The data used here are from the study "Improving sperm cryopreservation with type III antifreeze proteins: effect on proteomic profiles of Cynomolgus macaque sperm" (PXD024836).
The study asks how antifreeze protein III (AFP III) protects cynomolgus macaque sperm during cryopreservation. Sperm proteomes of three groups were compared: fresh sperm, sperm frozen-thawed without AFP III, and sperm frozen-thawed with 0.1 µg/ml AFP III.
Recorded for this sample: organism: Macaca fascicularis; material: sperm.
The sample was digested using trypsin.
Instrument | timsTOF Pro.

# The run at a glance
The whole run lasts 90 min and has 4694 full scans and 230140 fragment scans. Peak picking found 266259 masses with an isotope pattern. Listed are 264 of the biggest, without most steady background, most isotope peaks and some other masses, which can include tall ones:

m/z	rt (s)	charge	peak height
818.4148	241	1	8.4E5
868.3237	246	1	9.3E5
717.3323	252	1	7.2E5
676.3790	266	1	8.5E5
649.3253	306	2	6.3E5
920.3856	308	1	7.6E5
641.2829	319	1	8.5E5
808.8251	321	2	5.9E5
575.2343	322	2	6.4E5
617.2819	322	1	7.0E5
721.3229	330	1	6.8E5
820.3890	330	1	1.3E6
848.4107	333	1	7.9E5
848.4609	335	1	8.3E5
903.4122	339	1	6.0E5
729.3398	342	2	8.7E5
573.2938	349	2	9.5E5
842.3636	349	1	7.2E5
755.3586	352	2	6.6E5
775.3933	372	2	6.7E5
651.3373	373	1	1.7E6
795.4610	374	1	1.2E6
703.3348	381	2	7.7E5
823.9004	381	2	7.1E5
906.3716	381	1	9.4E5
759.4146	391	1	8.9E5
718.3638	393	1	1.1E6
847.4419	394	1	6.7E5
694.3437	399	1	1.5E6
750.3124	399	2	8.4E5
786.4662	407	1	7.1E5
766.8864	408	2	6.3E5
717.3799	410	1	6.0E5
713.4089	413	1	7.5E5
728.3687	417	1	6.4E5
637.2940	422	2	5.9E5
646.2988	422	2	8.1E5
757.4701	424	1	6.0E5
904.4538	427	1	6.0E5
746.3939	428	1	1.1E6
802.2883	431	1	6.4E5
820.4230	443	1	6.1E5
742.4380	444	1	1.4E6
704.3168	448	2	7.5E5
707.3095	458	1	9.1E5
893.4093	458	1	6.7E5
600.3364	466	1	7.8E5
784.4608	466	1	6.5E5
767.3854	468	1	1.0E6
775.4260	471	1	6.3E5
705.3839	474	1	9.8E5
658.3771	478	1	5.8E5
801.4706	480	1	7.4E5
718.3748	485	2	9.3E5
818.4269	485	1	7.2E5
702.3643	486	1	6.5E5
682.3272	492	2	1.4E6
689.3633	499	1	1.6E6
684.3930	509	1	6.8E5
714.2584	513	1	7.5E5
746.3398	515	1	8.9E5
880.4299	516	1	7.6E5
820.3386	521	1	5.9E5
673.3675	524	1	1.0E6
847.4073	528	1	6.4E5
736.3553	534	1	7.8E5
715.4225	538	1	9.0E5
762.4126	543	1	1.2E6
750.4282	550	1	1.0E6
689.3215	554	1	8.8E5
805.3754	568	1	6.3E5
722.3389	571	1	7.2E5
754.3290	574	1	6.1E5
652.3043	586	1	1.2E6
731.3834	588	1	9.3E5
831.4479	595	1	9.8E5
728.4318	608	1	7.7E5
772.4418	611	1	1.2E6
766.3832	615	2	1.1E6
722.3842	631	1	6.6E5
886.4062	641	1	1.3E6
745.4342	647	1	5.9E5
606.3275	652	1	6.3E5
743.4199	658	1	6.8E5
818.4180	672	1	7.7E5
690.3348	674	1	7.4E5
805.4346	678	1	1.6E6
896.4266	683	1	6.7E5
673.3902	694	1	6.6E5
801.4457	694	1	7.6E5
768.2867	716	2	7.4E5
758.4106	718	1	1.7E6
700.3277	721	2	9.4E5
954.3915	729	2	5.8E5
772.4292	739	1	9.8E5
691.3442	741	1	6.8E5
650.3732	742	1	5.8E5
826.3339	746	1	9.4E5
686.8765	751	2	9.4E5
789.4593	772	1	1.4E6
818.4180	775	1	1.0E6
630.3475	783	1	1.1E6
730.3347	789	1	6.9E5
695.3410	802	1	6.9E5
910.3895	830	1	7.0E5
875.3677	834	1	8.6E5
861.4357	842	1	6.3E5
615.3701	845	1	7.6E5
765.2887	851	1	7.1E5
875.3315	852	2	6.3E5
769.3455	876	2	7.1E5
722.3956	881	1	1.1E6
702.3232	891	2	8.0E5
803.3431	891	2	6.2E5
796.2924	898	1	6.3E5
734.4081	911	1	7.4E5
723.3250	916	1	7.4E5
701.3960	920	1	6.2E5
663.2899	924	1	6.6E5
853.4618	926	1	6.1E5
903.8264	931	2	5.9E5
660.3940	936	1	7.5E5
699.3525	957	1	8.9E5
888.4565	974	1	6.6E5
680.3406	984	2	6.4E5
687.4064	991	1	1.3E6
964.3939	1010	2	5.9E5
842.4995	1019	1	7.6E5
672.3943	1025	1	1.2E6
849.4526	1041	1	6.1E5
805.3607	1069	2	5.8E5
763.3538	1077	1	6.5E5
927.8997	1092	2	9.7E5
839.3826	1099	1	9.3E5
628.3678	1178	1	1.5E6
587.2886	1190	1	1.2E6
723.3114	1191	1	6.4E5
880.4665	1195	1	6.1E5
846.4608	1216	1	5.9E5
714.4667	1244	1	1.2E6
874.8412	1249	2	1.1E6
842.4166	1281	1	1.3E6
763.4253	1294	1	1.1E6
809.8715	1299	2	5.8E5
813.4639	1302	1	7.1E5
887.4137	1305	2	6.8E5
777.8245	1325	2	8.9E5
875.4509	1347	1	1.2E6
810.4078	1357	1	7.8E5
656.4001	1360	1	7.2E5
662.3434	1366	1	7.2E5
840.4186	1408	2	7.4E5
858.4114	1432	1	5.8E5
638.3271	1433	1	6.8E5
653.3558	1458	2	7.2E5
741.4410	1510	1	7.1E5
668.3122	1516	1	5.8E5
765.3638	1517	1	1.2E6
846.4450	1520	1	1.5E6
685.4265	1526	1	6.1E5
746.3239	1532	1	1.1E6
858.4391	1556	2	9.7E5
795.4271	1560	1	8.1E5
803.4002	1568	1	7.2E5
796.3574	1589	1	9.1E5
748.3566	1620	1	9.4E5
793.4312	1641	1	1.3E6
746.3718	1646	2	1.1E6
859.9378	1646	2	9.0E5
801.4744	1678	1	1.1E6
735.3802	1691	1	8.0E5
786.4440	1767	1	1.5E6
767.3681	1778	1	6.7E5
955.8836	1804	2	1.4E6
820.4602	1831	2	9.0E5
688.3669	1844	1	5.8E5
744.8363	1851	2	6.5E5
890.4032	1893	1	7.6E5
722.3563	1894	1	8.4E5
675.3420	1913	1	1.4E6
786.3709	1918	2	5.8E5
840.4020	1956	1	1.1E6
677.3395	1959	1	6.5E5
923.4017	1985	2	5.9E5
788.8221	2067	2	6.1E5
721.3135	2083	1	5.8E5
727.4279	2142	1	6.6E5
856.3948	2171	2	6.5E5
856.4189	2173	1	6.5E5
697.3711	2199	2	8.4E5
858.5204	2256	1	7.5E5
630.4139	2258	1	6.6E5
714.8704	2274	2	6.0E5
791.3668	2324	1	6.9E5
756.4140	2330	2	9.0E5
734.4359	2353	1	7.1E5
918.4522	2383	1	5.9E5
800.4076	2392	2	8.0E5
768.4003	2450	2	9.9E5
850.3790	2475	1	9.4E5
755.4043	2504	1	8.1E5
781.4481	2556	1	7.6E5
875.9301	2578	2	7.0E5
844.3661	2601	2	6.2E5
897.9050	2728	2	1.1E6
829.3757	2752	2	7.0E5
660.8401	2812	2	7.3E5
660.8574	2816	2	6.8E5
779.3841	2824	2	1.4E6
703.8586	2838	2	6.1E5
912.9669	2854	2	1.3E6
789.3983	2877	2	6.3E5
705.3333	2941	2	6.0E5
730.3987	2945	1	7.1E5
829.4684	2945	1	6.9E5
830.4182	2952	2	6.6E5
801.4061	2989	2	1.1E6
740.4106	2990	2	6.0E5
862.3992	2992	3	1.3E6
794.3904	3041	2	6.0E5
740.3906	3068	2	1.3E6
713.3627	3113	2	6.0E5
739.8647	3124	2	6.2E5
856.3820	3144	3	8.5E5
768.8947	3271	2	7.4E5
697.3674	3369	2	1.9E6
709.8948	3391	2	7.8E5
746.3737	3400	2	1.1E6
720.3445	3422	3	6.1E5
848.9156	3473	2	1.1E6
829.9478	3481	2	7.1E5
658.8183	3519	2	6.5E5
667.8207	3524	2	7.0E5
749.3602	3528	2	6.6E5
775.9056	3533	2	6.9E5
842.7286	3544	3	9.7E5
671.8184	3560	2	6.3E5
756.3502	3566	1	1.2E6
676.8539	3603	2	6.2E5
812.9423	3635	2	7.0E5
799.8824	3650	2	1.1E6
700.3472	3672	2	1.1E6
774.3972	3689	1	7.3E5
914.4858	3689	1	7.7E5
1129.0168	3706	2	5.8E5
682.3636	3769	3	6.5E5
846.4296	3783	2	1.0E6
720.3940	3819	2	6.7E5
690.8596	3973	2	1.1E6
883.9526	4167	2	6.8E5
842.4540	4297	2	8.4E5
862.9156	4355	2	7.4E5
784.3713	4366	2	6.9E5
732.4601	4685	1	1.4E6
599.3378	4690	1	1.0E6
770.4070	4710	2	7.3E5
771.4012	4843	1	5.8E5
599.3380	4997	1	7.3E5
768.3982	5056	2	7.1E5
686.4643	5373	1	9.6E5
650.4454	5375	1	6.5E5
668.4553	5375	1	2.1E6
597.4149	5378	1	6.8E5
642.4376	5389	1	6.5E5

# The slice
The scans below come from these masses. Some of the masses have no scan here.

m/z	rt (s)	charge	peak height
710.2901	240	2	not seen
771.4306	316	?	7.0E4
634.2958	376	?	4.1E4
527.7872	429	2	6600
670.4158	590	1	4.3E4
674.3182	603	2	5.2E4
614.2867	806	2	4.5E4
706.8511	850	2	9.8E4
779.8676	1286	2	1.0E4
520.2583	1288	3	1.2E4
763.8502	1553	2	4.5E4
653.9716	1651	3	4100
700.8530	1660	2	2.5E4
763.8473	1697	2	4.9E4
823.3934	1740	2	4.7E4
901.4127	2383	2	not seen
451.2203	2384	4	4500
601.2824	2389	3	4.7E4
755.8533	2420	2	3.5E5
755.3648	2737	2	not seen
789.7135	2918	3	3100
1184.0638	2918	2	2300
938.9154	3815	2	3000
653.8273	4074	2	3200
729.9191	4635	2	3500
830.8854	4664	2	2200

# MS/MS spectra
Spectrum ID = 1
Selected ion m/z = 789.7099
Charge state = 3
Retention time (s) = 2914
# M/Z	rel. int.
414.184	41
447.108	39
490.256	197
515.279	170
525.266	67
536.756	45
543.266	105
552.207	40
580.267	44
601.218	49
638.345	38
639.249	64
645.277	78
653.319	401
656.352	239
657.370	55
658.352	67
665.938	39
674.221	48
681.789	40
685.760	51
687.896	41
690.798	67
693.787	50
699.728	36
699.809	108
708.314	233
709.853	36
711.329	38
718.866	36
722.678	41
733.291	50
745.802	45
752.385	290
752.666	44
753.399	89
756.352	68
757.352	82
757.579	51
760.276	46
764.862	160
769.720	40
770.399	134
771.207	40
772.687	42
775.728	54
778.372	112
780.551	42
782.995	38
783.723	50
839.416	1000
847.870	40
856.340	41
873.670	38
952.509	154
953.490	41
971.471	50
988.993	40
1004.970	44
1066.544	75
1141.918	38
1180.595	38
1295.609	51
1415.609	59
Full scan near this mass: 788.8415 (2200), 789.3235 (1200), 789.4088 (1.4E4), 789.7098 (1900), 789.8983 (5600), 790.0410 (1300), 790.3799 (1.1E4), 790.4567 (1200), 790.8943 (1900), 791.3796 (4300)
Assignment: PSSTGLINSNTDNNLSVYDLSR
Match confidence: firm
Peak assignments: 839.416 [y7]; 653.319 [y5]; 752.385 [y6]; 656.352 [b7]; 490.256 [y4]; 515.279 [a6]; 952.509 [y8]; 770.399 [b8]; 543.266 [b6]; 1066.544 [y9]; 525.266 [b6-H2O]; 1415.609 [b14]; 1295.609 [y11]; 971.471 [b10]; 847.870 [y15-NH3²⁺]; 988.993 [y18-H2O²⁺]; 638.345 [b7-H2O]; 1180.595 [y10]

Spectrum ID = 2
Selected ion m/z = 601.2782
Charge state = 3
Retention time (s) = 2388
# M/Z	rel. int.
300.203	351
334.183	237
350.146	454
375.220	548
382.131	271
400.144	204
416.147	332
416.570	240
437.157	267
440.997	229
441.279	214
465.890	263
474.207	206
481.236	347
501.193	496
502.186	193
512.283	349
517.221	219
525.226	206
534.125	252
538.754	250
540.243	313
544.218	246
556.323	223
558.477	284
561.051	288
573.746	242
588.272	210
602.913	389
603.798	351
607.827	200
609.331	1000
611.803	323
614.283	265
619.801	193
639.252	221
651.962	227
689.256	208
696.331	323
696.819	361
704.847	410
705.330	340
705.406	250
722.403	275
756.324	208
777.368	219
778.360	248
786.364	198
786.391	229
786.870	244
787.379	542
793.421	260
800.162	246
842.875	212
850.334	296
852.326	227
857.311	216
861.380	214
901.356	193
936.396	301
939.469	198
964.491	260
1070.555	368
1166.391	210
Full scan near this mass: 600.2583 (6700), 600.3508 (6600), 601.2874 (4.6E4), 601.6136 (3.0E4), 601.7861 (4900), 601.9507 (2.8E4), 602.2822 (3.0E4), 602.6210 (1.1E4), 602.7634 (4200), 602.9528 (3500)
Assignment: TEYWTMMHIPHVEK
Match confidence: good
Peak assignments: 609.331 [y5]; 375.220 [y3]; 704.847 [y11²⁺]; 512.283 [y4]; 611.803 [y10²⁺]; 696.331 [y11-NH3²⁺]; 705.406 [y6-NH3]; 786.391 [y12²⁺]; 777.368 [y12-H2O²⁺]

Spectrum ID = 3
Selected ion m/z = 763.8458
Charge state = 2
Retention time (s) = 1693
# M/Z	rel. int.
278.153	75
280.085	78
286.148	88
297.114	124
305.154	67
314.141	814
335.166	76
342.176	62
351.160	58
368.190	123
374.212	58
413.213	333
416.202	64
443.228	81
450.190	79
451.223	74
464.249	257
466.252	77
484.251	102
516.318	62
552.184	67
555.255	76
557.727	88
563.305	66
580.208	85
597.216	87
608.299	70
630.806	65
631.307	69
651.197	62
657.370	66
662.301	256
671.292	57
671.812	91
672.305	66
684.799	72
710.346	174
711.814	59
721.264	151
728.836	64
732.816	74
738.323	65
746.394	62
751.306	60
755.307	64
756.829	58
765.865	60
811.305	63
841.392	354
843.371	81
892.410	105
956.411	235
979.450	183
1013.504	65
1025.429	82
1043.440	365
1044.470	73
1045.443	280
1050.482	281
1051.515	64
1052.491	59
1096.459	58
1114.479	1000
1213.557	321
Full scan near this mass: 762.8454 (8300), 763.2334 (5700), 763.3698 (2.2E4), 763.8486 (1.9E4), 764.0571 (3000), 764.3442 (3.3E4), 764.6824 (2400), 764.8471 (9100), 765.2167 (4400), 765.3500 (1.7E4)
Assignment: ANQVASDMM(+15.99)VSVMK
Match confidence: good
Peak assignments: 1114.479 [y10]; 314.141 [b3]; 1043.440 [y9]; 841.392 [y7]; 413.213 [b4]; 1213.557 [y11]; 1050.482 [y10-CH4SO]; 1045.443 [b10-H2O]; 464.249 [y4]; 662.301 [y12-H2O²⁺]; 956.411 [y8]; 979.450 [y9-CH4SO]; 710.346 [y6]; 297.114 [b3-NH3]; 484.251 [b5]; 286.148 [a3]; 1025.429 [y9-H2O]; 278.153 [y2]; 342.176 [NQV internal]; 1096.459 [y10-H2O]

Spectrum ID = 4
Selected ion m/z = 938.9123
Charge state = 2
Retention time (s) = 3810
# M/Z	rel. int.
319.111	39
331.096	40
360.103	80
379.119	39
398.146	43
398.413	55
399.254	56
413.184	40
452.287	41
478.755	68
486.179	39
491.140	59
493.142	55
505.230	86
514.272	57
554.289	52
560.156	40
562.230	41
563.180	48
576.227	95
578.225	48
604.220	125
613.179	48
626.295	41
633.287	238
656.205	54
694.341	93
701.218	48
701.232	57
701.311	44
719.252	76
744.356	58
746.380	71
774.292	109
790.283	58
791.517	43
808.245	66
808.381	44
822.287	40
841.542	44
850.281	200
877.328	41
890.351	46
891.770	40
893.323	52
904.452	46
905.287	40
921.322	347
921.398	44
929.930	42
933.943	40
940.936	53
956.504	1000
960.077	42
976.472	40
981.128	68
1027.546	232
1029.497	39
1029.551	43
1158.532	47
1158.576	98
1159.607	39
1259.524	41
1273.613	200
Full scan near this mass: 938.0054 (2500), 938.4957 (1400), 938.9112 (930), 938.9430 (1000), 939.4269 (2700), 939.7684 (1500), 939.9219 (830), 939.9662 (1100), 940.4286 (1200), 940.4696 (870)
Assignment: EDDMLDMAPLLQENSR
Match confidence: firm
Peak assignments: 956.504 [y8]; 921.322 [b8]; 633.287 [y5]; 1027.546 [y9]; 850.281 [b7]; 1273.613 [y11]; 604.220 [b5]; 1158.576 [y10]; 576.227 [a5]; 505.230 [y4]; 360.103 [b3]; 719.252 [b6]; 746.380 [y6]; 478.755 [y8²⁺]; 491.140 [b4]; 701.232 [b6-H2O]; 514.272 [y9²⁺]; 893.323 [a8]; 808.381 [y14-NH3²⁺]; 822.287 [a7]

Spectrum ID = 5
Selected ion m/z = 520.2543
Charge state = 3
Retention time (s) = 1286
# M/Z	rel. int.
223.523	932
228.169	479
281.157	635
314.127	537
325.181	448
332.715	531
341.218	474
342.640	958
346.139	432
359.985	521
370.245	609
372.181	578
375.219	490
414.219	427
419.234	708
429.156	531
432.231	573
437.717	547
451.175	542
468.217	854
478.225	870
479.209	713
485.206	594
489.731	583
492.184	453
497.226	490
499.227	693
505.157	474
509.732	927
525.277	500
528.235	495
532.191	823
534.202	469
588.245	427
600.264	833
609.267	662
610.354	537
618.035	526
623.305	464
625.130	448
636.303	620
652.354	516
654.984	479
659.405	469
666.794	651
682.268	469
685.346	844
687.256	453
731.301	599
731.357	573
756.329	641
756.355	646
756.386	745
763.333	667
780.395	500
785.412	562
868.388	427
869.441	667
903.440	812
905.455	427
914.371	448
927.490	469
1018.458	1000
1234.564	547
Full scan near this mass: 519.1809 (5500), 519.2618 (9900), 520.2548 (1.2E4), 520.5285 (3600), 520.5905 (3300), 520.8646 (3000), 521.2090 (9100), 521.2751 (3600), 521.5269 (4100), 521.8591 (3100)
Assignment: VKPTDDFAHEMIR
Match confidence: good
Peak assignments: 1018.458 [y8]; 685.346 [y5]; 903.440 [y7]; 756.386 [y6]; 609.267 [y10-NH3²⁺]; 437.717 [b8²⁺]; 1234.564 [y10]; 228.169 [b2]

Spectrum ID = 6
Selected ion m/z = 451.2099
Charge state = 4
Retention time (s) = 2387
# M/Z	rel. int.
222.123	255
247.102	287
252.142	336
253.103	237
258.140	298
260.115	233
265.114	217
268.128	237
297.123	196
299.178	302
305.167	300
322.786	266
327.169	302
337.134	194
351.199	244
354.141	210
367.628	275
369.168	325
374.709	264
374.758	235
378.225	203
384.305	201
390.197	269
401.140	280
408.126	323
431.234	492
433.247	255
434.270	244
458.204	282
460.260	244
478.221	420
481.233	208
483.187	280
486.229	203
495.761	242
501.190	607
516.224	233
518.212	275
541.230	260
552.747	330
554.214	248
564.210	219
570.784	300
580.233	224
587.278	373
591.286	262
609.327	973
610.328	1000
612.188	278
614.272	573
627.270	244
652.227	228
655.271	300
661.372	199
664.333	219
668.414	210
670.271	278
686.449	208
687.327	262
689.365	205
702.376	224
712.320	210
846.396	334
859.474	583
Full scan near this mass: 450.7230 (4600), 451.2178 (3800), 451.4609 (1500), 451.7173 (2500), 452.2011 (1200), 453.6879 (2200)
Assignment: TEYWTMMHIPHVEK
Match confidence: good
Peak assignments: 609.327 [y5]; 859.474 [y7]; 305.167 [y5²⁺]; 258.140 [y2-H2O]; 495.761 [y8²⁺]; 580.233 [b4]

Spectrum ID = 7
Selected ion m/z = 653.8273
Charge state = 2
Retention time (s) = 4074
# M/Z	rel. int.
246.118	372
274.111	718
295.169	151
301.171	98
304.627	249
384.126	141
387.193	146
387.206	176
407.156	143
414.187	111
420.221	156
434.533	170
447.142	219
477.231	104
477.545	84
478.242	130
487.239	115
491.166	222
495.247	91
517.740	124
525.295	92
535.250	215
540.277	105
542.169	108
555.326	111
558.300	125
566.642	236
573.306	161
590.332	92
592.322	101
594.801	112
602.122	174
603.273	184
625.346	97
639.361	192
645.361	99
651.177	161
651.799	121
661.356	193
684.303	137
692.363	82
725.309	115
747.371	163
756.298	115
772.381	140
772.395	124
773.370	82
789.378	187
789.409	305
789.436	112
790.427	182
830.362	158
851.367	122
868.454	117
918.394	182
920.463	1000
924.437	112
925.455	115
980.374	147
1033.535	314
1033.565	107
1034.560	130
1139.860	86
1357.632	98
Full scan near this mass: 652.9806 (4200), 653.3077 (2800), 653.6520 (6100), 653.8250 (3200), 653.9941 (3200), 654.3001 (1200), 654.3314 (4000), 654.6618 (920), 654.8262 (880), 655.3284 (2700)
Assignment: SWIMQALGSWK
Match confidence: firm
Peak assignments: 920.463 [y8]; 661.356 [y6]; 387.206 [b3]; 573.306 [y5-NH3]; 420.221 [y3]; 1034.560 [y9 isotope]; 772.395 [y7-NH3]; 789.436 [y7]; 1033.565 [y9]; 590.332 [y5]

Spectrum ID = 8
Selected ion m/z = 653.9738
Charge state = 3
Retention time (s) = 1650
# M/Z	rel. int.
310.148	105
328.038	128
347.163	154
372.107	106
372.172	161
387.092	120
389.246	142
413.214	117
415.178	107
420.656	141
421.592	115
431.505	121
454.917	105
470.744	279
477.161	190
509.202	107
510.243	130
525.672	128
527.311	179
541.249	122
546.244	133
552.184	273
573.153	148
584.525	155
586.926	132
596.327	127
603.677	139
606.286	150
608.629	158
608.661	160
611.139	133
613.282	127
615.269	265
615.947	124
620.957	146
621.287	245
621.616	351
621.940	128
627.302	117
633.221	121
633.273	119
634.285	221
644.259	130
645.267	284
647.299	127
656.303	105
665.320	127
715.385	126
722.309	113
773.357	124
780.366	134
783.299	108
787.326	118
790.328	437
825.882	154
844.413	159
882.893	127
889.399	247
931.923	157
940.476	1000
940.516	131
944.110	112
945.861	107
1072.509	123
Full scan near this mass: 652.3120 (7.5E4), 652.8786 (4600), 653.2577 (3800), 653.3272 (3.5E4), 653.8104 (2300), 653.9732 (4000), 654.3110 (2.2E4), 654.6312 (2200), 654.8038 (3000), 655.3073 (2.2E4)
Assignment: VPDSFSQQMPETSHLTR
Match confidence: tentative
Peak assignments: 940.476 [y8]; 621.616 [y16³⁺ 2nd isotope]; 470.744 [y8²⁺]; 615.269 [b6-H2O]; 889.399 [b8]; 621.287 [y16³⁺ isotope]; 620.957 [y16³⁺]; 389.246 [y3]; 413.214 [y7-H2O²⁺]

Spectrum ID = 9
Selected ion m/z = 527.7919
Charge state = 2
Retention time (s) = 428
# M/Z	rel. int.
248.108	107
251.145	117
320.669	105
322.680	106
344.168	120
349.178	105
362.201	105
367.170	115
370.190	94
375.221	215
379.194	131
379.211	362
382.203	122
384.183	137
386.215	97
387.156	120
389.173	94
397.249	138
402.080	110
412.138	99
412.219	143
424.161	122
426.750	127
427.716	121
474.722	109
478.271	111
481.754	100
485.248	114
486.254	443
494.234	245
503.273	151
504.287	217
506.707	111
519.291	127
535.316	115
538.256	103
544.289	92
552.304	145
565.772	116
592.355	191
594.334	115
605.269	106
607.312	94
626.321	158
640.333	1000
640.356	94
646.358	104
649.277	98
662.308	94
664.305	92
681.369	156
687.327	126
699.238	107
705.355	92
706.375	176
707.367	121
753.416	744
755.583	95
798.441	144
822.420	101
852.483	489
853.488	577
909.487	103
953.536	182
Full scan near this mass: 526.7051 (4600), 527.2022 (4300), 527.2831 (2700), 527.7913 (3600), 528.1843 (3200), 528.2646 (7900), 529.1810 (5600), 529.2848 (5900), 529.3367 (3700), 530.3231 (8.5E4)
Assignment: TTVIHQLDK
Match confidence: firm
Peak assignments: 640.333 [y5]; 753.416 [y6]; 852.483 [y7]; 486.254 [y4-NH3]; 375.221 [y3]; 953.536 [y8]; 503.273 [y4]; 552.304 [b5]; 397.249 [b4-H2O]; 426.750 [y7²⁺]; 519.291 [parent-NH3²⁺]; 478.271 [VIHQ internal]; 320.669 [y5²⁺]

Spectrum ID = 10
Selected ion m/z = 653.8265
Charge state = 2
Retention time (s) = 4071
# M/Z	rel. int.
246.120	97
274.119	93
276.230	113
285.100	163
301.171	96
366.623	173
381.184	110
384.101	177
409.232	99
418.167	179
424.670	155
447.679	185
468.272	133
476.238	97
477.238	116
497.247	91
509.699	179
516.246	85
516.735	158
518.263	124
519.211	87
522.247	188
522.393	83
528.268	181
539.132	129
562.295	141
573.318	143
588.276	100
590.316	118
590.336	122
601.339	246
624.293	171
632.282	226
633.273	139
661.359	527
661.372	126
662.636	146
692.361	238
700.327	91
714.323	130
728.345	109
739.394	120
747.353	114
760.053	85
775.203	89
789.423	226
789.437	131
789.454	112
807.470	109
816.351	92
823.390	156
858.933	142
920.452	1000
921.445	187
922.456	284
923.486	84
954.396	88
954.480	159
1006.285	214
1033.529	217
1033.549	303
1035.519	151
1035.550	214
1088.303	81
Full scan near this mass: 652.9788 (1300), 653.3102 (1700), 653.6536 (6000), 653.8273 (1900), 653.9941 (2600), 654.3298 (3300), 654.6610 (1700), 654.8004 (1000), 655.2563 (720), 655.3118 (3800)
The same precursor as scan 7 and at about the same time. Recurring here: scan 7's y5, y7, y8 and y9.
Assignment: SWIMQALGSWK
Match confidence: firm
Peak assignments: 920.452 [y8]; 1033.549 [y9]; 789.423 [y7]; 661.372 [y6]; 590.336 [y5]; 477.238 [y4]; 246.120 [a2]; 274.119 [b2]

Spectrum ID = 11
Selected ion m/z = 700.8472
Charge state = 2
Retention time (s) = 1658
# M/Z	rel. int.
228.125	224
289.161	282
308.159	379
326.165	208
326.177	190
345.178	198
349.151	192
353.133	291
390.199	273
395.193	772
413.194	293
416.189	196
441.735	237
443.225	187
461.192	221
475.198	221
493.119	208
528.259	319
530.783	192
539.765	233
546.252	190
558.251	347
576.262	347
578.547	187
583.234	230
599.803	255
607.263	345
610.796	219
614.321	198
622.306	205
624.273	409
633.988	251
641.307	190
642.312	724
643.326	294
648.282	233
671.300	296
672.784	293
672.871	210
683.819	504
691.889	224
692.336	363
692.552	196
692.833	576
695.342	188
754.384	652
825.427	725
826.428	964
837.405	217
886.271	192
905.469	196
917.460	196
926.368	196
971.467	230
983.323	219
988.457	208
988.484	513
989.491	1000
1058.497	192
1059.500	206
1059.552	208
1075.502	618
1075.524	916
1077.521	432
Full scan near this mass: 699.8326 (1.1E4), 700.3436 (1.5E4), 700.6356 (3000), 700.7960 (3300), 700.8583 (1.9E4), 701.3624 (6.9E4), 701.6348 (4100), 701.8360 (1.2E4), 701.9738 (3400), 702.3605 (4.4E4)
Assignment: DPISYALNHTNR
Match confidence: firm
Peak assignments: 1075.524 [y9]; 395.193 [b4-H2O]; 825.427 [y7]; 754.384 [y6]; 692.833 [parent-NH3²⁺ isotope]; 988.484 [y8]; 624.273 [y5-NH3]; 308.159 [b3-H2O]; 692.336 [parent-NH3²⁺]; 558.251 [b5-H2O]; 576.262 [b5]; 643.326 [y11²⁺]; 413.194 [b4]; 289.161 [y2]; 390.199 [y3]; 971.467 [y8-NH3]; 326.165 [b3]; 1059.500 [y9-NH3 isotope]; 1058.497 [y9-NH3]; 641.307 [y5]

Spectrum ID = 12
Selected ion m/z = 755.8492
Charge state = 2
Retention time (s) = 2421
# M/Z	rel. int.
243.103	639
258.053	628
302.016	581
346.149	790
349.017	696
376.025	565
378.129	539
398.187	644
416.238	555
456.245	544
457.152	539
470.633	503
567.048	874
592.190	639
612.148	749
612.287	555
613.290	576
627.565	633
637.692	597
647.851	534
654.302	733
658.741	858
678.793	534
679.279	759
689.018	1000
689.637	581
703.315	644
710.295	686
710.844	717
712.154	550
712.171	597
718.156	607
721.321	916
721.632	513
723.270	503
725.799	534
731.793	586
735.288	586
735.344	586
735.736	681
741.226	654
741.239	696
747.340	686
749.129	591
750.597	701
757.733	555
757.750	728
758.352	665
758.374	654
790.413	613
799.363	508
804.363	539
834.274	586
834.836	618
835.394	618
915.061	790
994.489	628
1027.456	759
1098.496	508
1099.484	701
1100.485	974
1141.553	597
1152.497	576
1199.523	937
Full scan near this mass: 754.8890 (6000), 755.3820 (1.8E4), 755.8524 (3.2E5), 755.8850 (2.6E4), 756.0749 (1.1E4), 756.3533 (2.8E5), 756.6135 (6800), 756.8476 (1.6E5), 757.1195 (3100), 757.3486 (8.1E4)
Assignment: ANQVASDMMVSVMK
Match confidence: tentative
Peak assignments: 1027.456 [y9]; 654.302 [y12-H2O²⁺]; 747.340 [parent-NH3²⁺]; 1098.496 [y10]

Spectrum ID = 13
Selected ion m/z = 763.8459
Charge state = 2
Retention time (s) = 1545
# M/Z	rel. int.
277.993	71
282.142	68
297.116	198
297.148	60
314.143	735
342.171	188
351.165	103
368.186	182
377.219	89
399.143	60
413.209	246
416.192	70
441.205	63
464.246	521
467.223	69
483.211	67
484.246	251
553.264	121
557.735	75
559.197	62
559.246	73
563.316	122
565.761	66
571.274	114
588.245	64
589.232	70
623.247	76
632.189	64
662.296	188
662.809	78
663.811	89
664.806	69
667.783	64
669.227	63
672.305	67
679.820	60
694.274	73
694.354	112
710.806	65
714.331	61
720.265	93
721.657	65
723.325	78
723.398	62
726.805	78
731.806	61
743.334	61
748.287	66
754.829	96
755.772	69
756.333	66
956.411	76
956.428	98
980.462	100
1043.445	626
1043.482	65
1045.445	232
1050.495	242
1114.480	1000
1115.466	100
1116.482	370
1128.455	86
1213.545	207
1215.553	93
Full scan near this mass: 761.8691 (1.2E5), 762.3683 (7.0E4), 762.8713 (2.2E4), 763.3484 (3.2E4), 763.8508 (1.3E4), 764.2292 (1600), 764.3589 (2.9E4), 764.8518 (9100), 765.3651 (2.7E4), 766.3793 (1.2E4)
Same precursor as scan 3, but 2 min earlier. A modification may sit on another residue here, which would move the fragments between the two sites. Shared peaks include scan 3's b3, b4, b5, y4, y8, y9, y10 and y11.
Assignment: ANQVASDM(+15.99)MVSVMK
Match confidence: good
Peak assignments: 1114.480 [y10]; 314.143 [b3]; 1043.445 [y9]; 464.246 [y4]; 484.246 [b5]; 413.209 [b4]; 1213.545 [y11]; 297.116 [b3-NH3]; 342.171 [NQV internal]; 662.296 [y12-H2O²⁺]; 563.316 [y5]; 553.264 [b6-H2O]; 571.274 [b6]; 694.354 [y6]; 377.219 [y3]; 956.411 [y8]; 467.223 [b5-NH3]

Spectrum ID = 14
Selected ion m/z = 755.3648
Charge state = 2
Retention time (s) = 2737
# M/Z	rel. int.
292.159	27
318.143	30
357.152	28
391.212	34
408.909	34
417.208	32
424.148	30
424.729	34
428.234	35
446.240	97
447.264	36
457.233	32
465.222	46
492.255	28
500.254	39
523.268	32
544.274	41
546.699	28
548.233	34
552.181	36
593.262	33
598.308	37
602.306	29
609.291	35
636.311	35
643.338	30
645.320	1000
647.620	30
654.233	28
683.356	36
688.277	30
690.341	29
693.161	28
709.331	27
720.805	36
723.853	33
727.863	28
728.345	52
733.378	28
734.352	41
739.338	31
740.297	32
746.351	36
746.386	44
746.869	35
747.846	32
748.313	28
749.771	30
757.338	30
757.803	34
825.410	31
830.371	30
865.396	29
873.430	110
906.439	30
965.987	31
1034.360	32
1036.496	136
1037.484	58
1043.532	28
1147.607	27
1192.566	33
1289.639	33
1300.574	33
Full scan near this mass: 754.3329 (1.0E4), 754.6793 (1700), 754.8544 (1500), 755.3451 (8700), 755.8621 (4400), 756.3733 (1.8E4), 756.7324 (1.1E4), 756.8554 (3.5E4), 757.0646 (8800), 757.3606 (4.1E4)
Assignment: GYPGVYTEVSFYK
Match confidence: good
Peak assignments: 645.320 [y11²⁺]; 1036.496 [y8]; 873.430 [y7]; 544.274 [y4]; 746.351 [parent-H2O²⁺]; 636.311 [y11-H2O²⁺]; 1289.639 [y11]; 417.208 [YPGV internal]; 318.143 [b3]; 643.338 [y5]; 357.152 [b4-H2O]

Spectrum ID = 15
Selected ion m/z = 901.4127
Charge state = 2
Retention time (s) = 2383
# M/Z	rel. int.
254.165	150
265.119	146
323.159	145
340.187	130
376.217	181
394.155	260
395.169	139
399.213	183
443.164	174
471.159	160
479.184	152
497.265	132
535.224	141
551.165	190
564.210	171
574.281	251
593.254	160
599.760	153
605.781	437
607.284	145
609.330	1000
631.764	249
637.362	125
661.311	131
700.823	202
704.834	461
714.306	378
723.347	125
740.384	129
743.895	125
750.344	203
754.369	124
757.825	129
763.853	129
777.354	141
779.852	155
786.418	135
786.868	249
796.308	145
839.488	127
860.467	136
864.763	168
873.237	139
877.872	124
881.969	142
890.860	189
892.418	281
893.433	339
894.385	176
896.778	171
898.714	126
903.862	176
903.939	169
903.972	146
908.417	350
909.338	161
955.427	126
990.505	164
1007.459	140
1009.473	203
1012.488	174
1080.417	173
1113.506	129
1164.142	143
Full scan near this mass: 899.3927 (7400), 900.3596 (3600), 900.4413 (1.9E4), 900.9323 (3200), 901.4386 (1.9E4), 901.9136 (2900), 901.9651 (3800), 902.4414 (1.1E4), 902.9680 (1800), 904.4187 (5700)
Assignment: TEYWTMMHIPHVEK
Match confidence: good
Peak assignments: 609.330 [y5]; 704.834 [y11²⁺]; 714.306 [b11²⁺]; 892.418 [parent-H2O²⁺]; 394.155 [b3]; 1080.417 [b8]; 990.505 [y8]; 479.184 [EYW internal]; 777.354 [y12-H2O²⁺]; 763.853 [b12²⁺]

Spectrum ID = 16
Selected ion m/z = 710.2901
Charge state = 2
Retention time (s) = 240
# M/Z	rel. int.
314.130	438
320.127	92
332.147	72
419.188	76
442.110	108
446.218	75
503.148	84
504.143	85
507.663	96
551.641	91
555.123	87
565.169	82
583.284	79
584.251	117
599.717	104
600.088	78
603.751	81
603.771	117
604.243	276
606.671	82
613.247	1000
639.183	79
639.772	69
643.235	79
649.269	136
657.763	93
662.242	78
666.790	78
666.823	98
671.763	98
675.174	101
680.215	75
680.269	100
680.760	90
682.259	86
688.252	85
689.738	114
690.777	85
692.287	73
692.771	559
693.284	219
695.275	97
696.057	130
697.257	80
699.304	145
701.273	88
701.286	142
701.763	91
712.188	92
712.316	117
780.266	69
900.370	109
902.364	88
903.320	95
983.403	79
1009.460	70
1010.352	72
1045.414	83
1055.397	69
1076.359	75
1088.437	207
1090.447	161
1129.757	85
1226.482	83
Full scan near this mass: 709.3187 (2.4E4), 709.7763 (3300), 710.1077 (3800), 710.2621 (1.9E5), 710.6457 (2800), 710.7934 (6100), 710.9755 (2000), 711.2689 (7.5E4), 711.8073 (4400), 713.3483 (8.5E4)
Assignment: GHHSTSDDSSAYR
Match confidence: fair
Peak assignments: 1088.437 [y10]; 701.286 [parent-H2O²⁺]; 900.370 [y8]; 983.403 [y9-H2O]; 583.284 [y5]; 332.147 [b3]

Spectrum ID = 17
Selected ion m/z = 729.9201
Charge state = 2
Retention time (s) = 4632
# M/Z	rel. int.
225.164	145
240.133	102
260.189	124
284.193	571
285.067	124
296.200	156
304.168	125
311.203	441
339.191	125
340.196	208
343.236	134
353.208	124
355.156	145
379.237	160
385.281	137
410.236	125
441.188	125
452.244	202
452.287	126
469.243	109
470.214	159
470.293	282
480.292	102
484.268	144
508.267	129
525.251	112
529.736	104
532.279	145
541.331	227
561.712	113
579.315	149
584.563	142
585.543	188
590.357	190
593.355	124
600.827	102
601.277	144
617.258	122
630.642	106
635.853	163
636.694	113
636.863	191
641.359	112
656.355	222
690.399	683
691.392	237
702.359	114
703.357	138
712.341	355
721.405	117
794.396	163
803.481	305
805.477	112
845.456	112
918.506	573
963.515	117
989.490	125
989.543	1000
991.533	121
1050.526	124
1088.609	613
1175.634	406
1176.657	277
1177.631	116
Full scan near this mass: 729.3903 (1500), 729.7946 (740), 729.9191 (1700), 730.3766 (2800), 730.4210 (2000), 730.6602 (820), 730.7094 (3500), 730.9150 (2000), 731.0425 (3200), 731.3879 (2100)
Assignment: IGLSVADLTESILK
Match confidence: good
Peak assignments: 989.543 [y9]; 690.399 [y6]; 1088.609 [y10]; 918.506 [y8]; 284.193 [b3]; 1175.634 [y11]; 803.481 [y7]; 470.293 [b5]; 541.331 [b6]; 656.355 [b7]; 579.315 [y11-H2O²⁺]; 452.287 [b5-H2O]; 721.405 [parent-NH3²⁺]

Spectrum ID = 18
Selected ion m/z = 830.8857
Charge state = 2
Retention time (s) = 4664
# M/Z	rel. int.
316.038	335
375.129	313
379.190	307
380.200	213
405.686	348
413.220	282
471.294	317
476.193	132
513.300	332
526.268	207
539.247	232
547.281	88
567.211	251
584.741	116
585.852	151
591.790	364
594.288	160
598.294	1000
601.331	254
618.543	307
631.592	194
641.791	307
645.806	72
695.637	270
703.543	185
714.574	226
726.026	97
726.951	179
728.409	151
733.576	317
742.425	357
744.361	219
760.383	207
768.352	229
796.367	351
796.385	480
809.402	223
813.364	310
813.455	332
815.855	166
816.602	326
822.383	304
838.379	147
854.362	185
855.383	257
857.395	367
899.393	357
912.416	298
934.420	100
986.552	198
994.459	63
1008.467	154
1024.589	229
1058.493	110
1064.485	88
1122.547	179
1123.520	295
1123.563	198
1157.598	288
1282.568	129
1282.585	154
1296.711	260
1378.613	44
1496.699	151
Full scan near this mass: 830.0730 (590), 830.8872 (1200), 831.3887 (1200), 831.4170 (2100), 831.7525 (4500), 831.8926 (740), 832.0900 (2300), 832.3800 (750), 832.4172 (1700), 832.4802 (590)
Assignment: SPNLWEQGPLC(+57.02)VNF
Match confidence: tentative
Peak assignments: 598.294 [b5]; 379.190 [y3]; 822.383 [parent-NH3²⁺]; 912.416 [b8]; 855.383 [b7]; 1122.547 [b10]; 1282.585 [b11]; 838.379 [b7-NH3]; 934.420 [y8]

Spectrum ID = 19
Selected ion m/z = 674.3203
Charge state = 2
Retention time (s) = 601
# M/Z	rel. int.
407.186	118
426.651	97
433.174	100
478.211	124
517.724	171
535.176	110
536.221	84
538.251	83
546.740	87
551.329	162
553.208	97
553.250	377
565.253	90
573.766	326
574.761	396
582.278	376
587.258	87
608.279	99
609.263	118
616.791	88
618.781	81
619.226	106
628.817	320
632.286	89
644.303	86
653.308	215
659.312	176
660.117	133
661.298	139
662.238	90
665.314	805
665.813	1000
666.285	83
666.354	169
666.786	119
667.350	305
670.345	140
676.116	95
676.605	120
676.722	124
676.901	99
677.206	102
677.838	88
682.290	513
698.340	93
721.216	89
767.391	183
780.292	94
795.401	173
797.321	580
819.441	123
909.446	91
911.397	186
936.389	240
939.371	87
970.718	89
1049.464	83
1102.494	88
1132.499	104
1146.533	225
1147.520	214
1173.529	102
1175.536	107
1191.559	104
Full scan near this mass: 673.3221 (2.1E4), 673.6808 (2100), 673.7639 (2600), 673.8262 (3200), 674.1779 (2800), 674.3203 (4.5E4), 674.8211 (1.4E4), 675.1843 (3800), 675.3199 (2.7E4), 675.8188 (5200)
Assignment: PSPIRDEC(+57.02)FAR
Match confidence: firm
Peak assignments: 665.813 [parent-NH3²⁺]; 665.314 [parent-H2O²⁺]; 797.321 [y6]; 682.290 [y5]; 553.250 [y4]; 582.278 [y9²⁺]; 573.766 [y9-NH3²⁺]; 936.389 [y7-NH3]; 1146.533 [y9-NH3]; 795.401 [b7]; 666.354 [b6]; 551.329 [b5]; 478.211 [b8²⁺]; 1173.529 [b10]; 780.292 [y6-NH3]; 616.791 [y10-H2O²⁺]; 1102.494 [b9]; 587.258 [b10²⁺]; 536.221 [y4-NH3]; 1049.464 [y8-NH3]

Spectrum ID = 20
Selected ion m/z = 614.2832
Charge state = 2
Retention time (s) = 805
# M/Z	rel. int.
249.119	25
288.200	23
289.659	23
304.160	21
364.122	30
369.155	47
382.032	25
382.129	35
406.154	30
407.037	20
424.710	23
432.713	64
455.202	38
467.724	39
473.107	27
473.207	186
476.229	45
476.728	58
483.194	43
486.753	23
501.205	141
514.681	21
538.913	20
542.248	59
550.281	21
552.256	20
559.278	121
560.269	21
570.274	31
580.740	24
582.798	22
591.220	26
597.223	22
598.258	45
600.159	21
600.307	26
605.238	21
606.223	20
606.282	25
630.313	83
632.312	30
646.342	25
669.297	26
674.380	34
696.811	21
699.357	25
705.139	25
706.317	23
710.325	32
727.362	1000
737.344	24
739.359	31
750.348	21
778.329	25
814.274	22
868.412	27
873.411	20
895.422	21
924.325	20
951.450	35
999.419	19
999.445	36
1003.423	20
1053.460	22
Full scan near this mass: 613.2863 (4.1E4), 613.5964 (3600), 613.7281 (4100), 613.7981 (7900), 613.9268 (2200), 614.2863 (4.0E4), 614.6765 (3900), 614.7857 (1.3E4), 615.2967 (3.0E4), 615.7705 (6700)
Assignment: FESHPAPSAER
Match confidence: firm
Peak assignments: 727.362 [y7]; 473.207 [a4]; 501.205 [b4]; 559.278 [y5]; 630.313 [y6]; 432.713 [y8²⁺]; 542.248 [y5-NH3]; 598.258 [b5]; 476.229 [y9²⁺]; 483.194 [b4-H2O]; 467.724 [y9-NH3²⁺]; 951.450 [y9]; 669.297 [b6]; 249.119 [a2]; 1053.460 [b10]; 304.160 [y2]

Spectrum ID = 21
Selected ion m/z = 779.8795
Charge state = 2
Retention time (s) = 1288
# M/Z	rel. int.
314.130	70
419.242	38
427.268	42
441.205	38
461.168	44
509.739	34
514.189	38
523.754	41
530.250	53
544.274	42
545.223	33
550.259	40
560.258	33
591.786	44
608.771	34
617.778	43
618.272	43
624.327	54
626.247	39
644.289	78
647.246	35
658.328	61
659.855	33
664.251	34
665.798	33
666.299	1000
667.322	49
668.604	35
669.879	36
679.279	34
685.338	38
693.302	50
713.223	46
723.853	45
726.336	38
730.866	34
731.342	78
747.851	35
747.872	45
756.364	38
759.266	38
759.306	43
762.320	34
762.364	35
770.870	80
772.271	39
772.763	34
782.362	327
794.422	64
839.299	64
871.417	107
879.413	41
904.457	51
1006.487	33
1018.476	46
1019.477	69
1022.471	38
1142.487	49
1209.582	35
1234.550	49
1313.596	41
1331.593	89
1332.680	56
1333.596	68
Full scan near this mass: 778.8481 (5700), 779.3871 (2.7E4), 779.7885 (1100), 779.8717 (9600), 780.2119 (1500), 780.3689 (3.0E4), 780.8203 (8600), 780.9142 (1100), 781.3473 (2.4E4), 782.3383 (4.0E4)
The same neutral mass as scan 5, at another charge and at about the same time. Recurring here: scan 5's y5, y8 and y10.
Assignment: VKPTDDFAHEMIR
Match confidence: good
Peak assignments: 666.299 [y11²⁺]; 1331.593 [y11]; 770.870 [parent-H2O²⁺]; 314.130 [PTD internal]; 667.322 [y5-H2O]; 1234.550 [y10]; 1018.476 [y8]; 617.778 [y10²⁺]; 1313.596 [y11-H2O]; 685.338 [y5]; 756.364 [y6]; 419.242 [y3]; 509.739 [y8²⁺]; 608.771 [y10-H2O²⁺]

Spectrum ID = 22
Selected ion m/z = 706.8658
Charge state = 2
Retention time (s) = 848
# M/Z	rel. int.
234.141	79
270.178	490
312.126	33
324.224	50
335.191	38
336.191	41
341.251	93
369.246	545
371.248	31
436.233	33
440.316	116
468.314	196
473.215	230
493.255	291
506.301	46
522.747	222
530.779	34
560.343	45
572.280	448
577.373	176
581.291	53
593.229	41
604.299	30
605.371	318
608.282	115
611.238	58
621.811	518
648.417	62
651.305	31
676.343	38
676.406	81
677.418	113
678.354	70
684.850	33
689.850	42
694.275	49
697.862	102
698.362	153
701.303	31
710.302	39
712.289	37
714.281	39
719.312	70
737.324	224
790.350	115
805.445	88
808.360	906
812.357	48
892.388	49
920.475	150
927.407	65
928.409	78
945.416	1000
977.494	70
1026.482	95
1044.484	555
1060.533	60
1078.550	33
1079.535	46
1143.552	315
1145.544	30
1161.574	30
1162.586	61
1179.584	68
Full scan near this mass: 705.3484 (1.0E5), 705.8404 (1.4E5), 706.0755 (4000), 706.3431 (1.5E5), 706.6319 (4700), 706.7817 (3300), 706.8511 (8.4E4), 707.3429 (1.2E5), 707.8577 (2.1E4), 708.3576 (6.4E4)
Assignment: GLVVVHAEDGTTSK
Match confidence: firm
Peak assignments: 945.416 [y9]; 808.360 [y8]; 1044.484 [y10]; 369.246 [b4]; 621.811 [y12²⁺]; 270.178 [b3]; 572.280 [y11²⁺]; 605.371 [b6]; 1143.552 [y11]; 493.255 [y5]; 473.215 [y9²⁺]; 737.324 [y7]; 522.747 [y10²⁺]; 468.314 [b5]; 577.373 [a6]; 698.362 [parent-H2O²⁺ isotope]; 920.475 [b9]; 440.316 [a5]; 608.282 [y6]; 790.350 [y8-H2O]; 697.862 [parent-H2O²⁺]; 1026.482 [y10-H2O]; 341.251 [a4]; 805.445 [b8]; 676.406 [b7]; 234.141 [y2]; 678.354 [y13²⁺]; 719.312 [y7-H2O]; 977.494 [b10]; 1179.584 [b12]; 927.407 [y9-H2O]; 648.417 [a7]; 1060.533 [b11-H2O]; 581.291 [b12-H2O²⁺]; 335.191 [y3]; 436.233 [y4]; 1078.550 [b11]; 1161.574 [b12-H2O]

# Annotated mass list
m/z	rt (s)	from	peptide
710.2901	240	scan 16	GHHSTSDDSSAYR (uncertain)
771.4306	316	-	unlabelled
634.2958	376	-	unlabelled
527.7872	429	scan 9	TTVIHQLDK
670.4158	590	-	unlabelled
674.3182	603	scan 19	PSPIRDEC(+57.02)FAR
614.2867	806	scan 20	FESHPAPSAER
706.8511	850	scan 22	GLVVVHAEDGTTSK
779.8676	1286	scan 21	VKPTDDFAHEMIR
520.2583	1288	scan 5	VKPTDDFAHEMIR
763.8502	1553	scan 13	ANQVASDM(+15.99)MVSVMK
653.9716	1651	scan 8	VPDSFSQQMPETSHLTR (uncertain)
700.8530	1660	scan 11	DPISYALNHTNR
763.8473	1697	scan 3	ANQVASDMM(+15.99)VSVMK
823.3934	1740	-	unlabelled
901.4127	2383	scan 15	TEYWTMMHIPHVEK
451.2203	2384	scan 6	TEYWTMMHIPHVEK
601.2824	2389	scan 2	TEYWTMMHIPHVEK
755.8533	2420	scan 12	ANQVASDMMVSVMK (uncertain)
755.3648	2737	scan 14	GYPGVYTEVSFYK
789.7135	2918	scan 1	PSSTGLINSNTDNNLSVYDLSR
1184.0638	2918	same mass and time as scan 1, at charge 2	PSSTGLINSNTDNNLSVYDLSR
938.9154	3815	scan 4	EDDMLDMAPLLQENSR
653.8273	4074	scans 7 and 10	SWIMQALGSWK
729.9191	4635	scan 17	IGLSVADLTESILK
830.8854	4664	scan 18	SPNLWEQGPLC(+57.02)VNF (uncertain)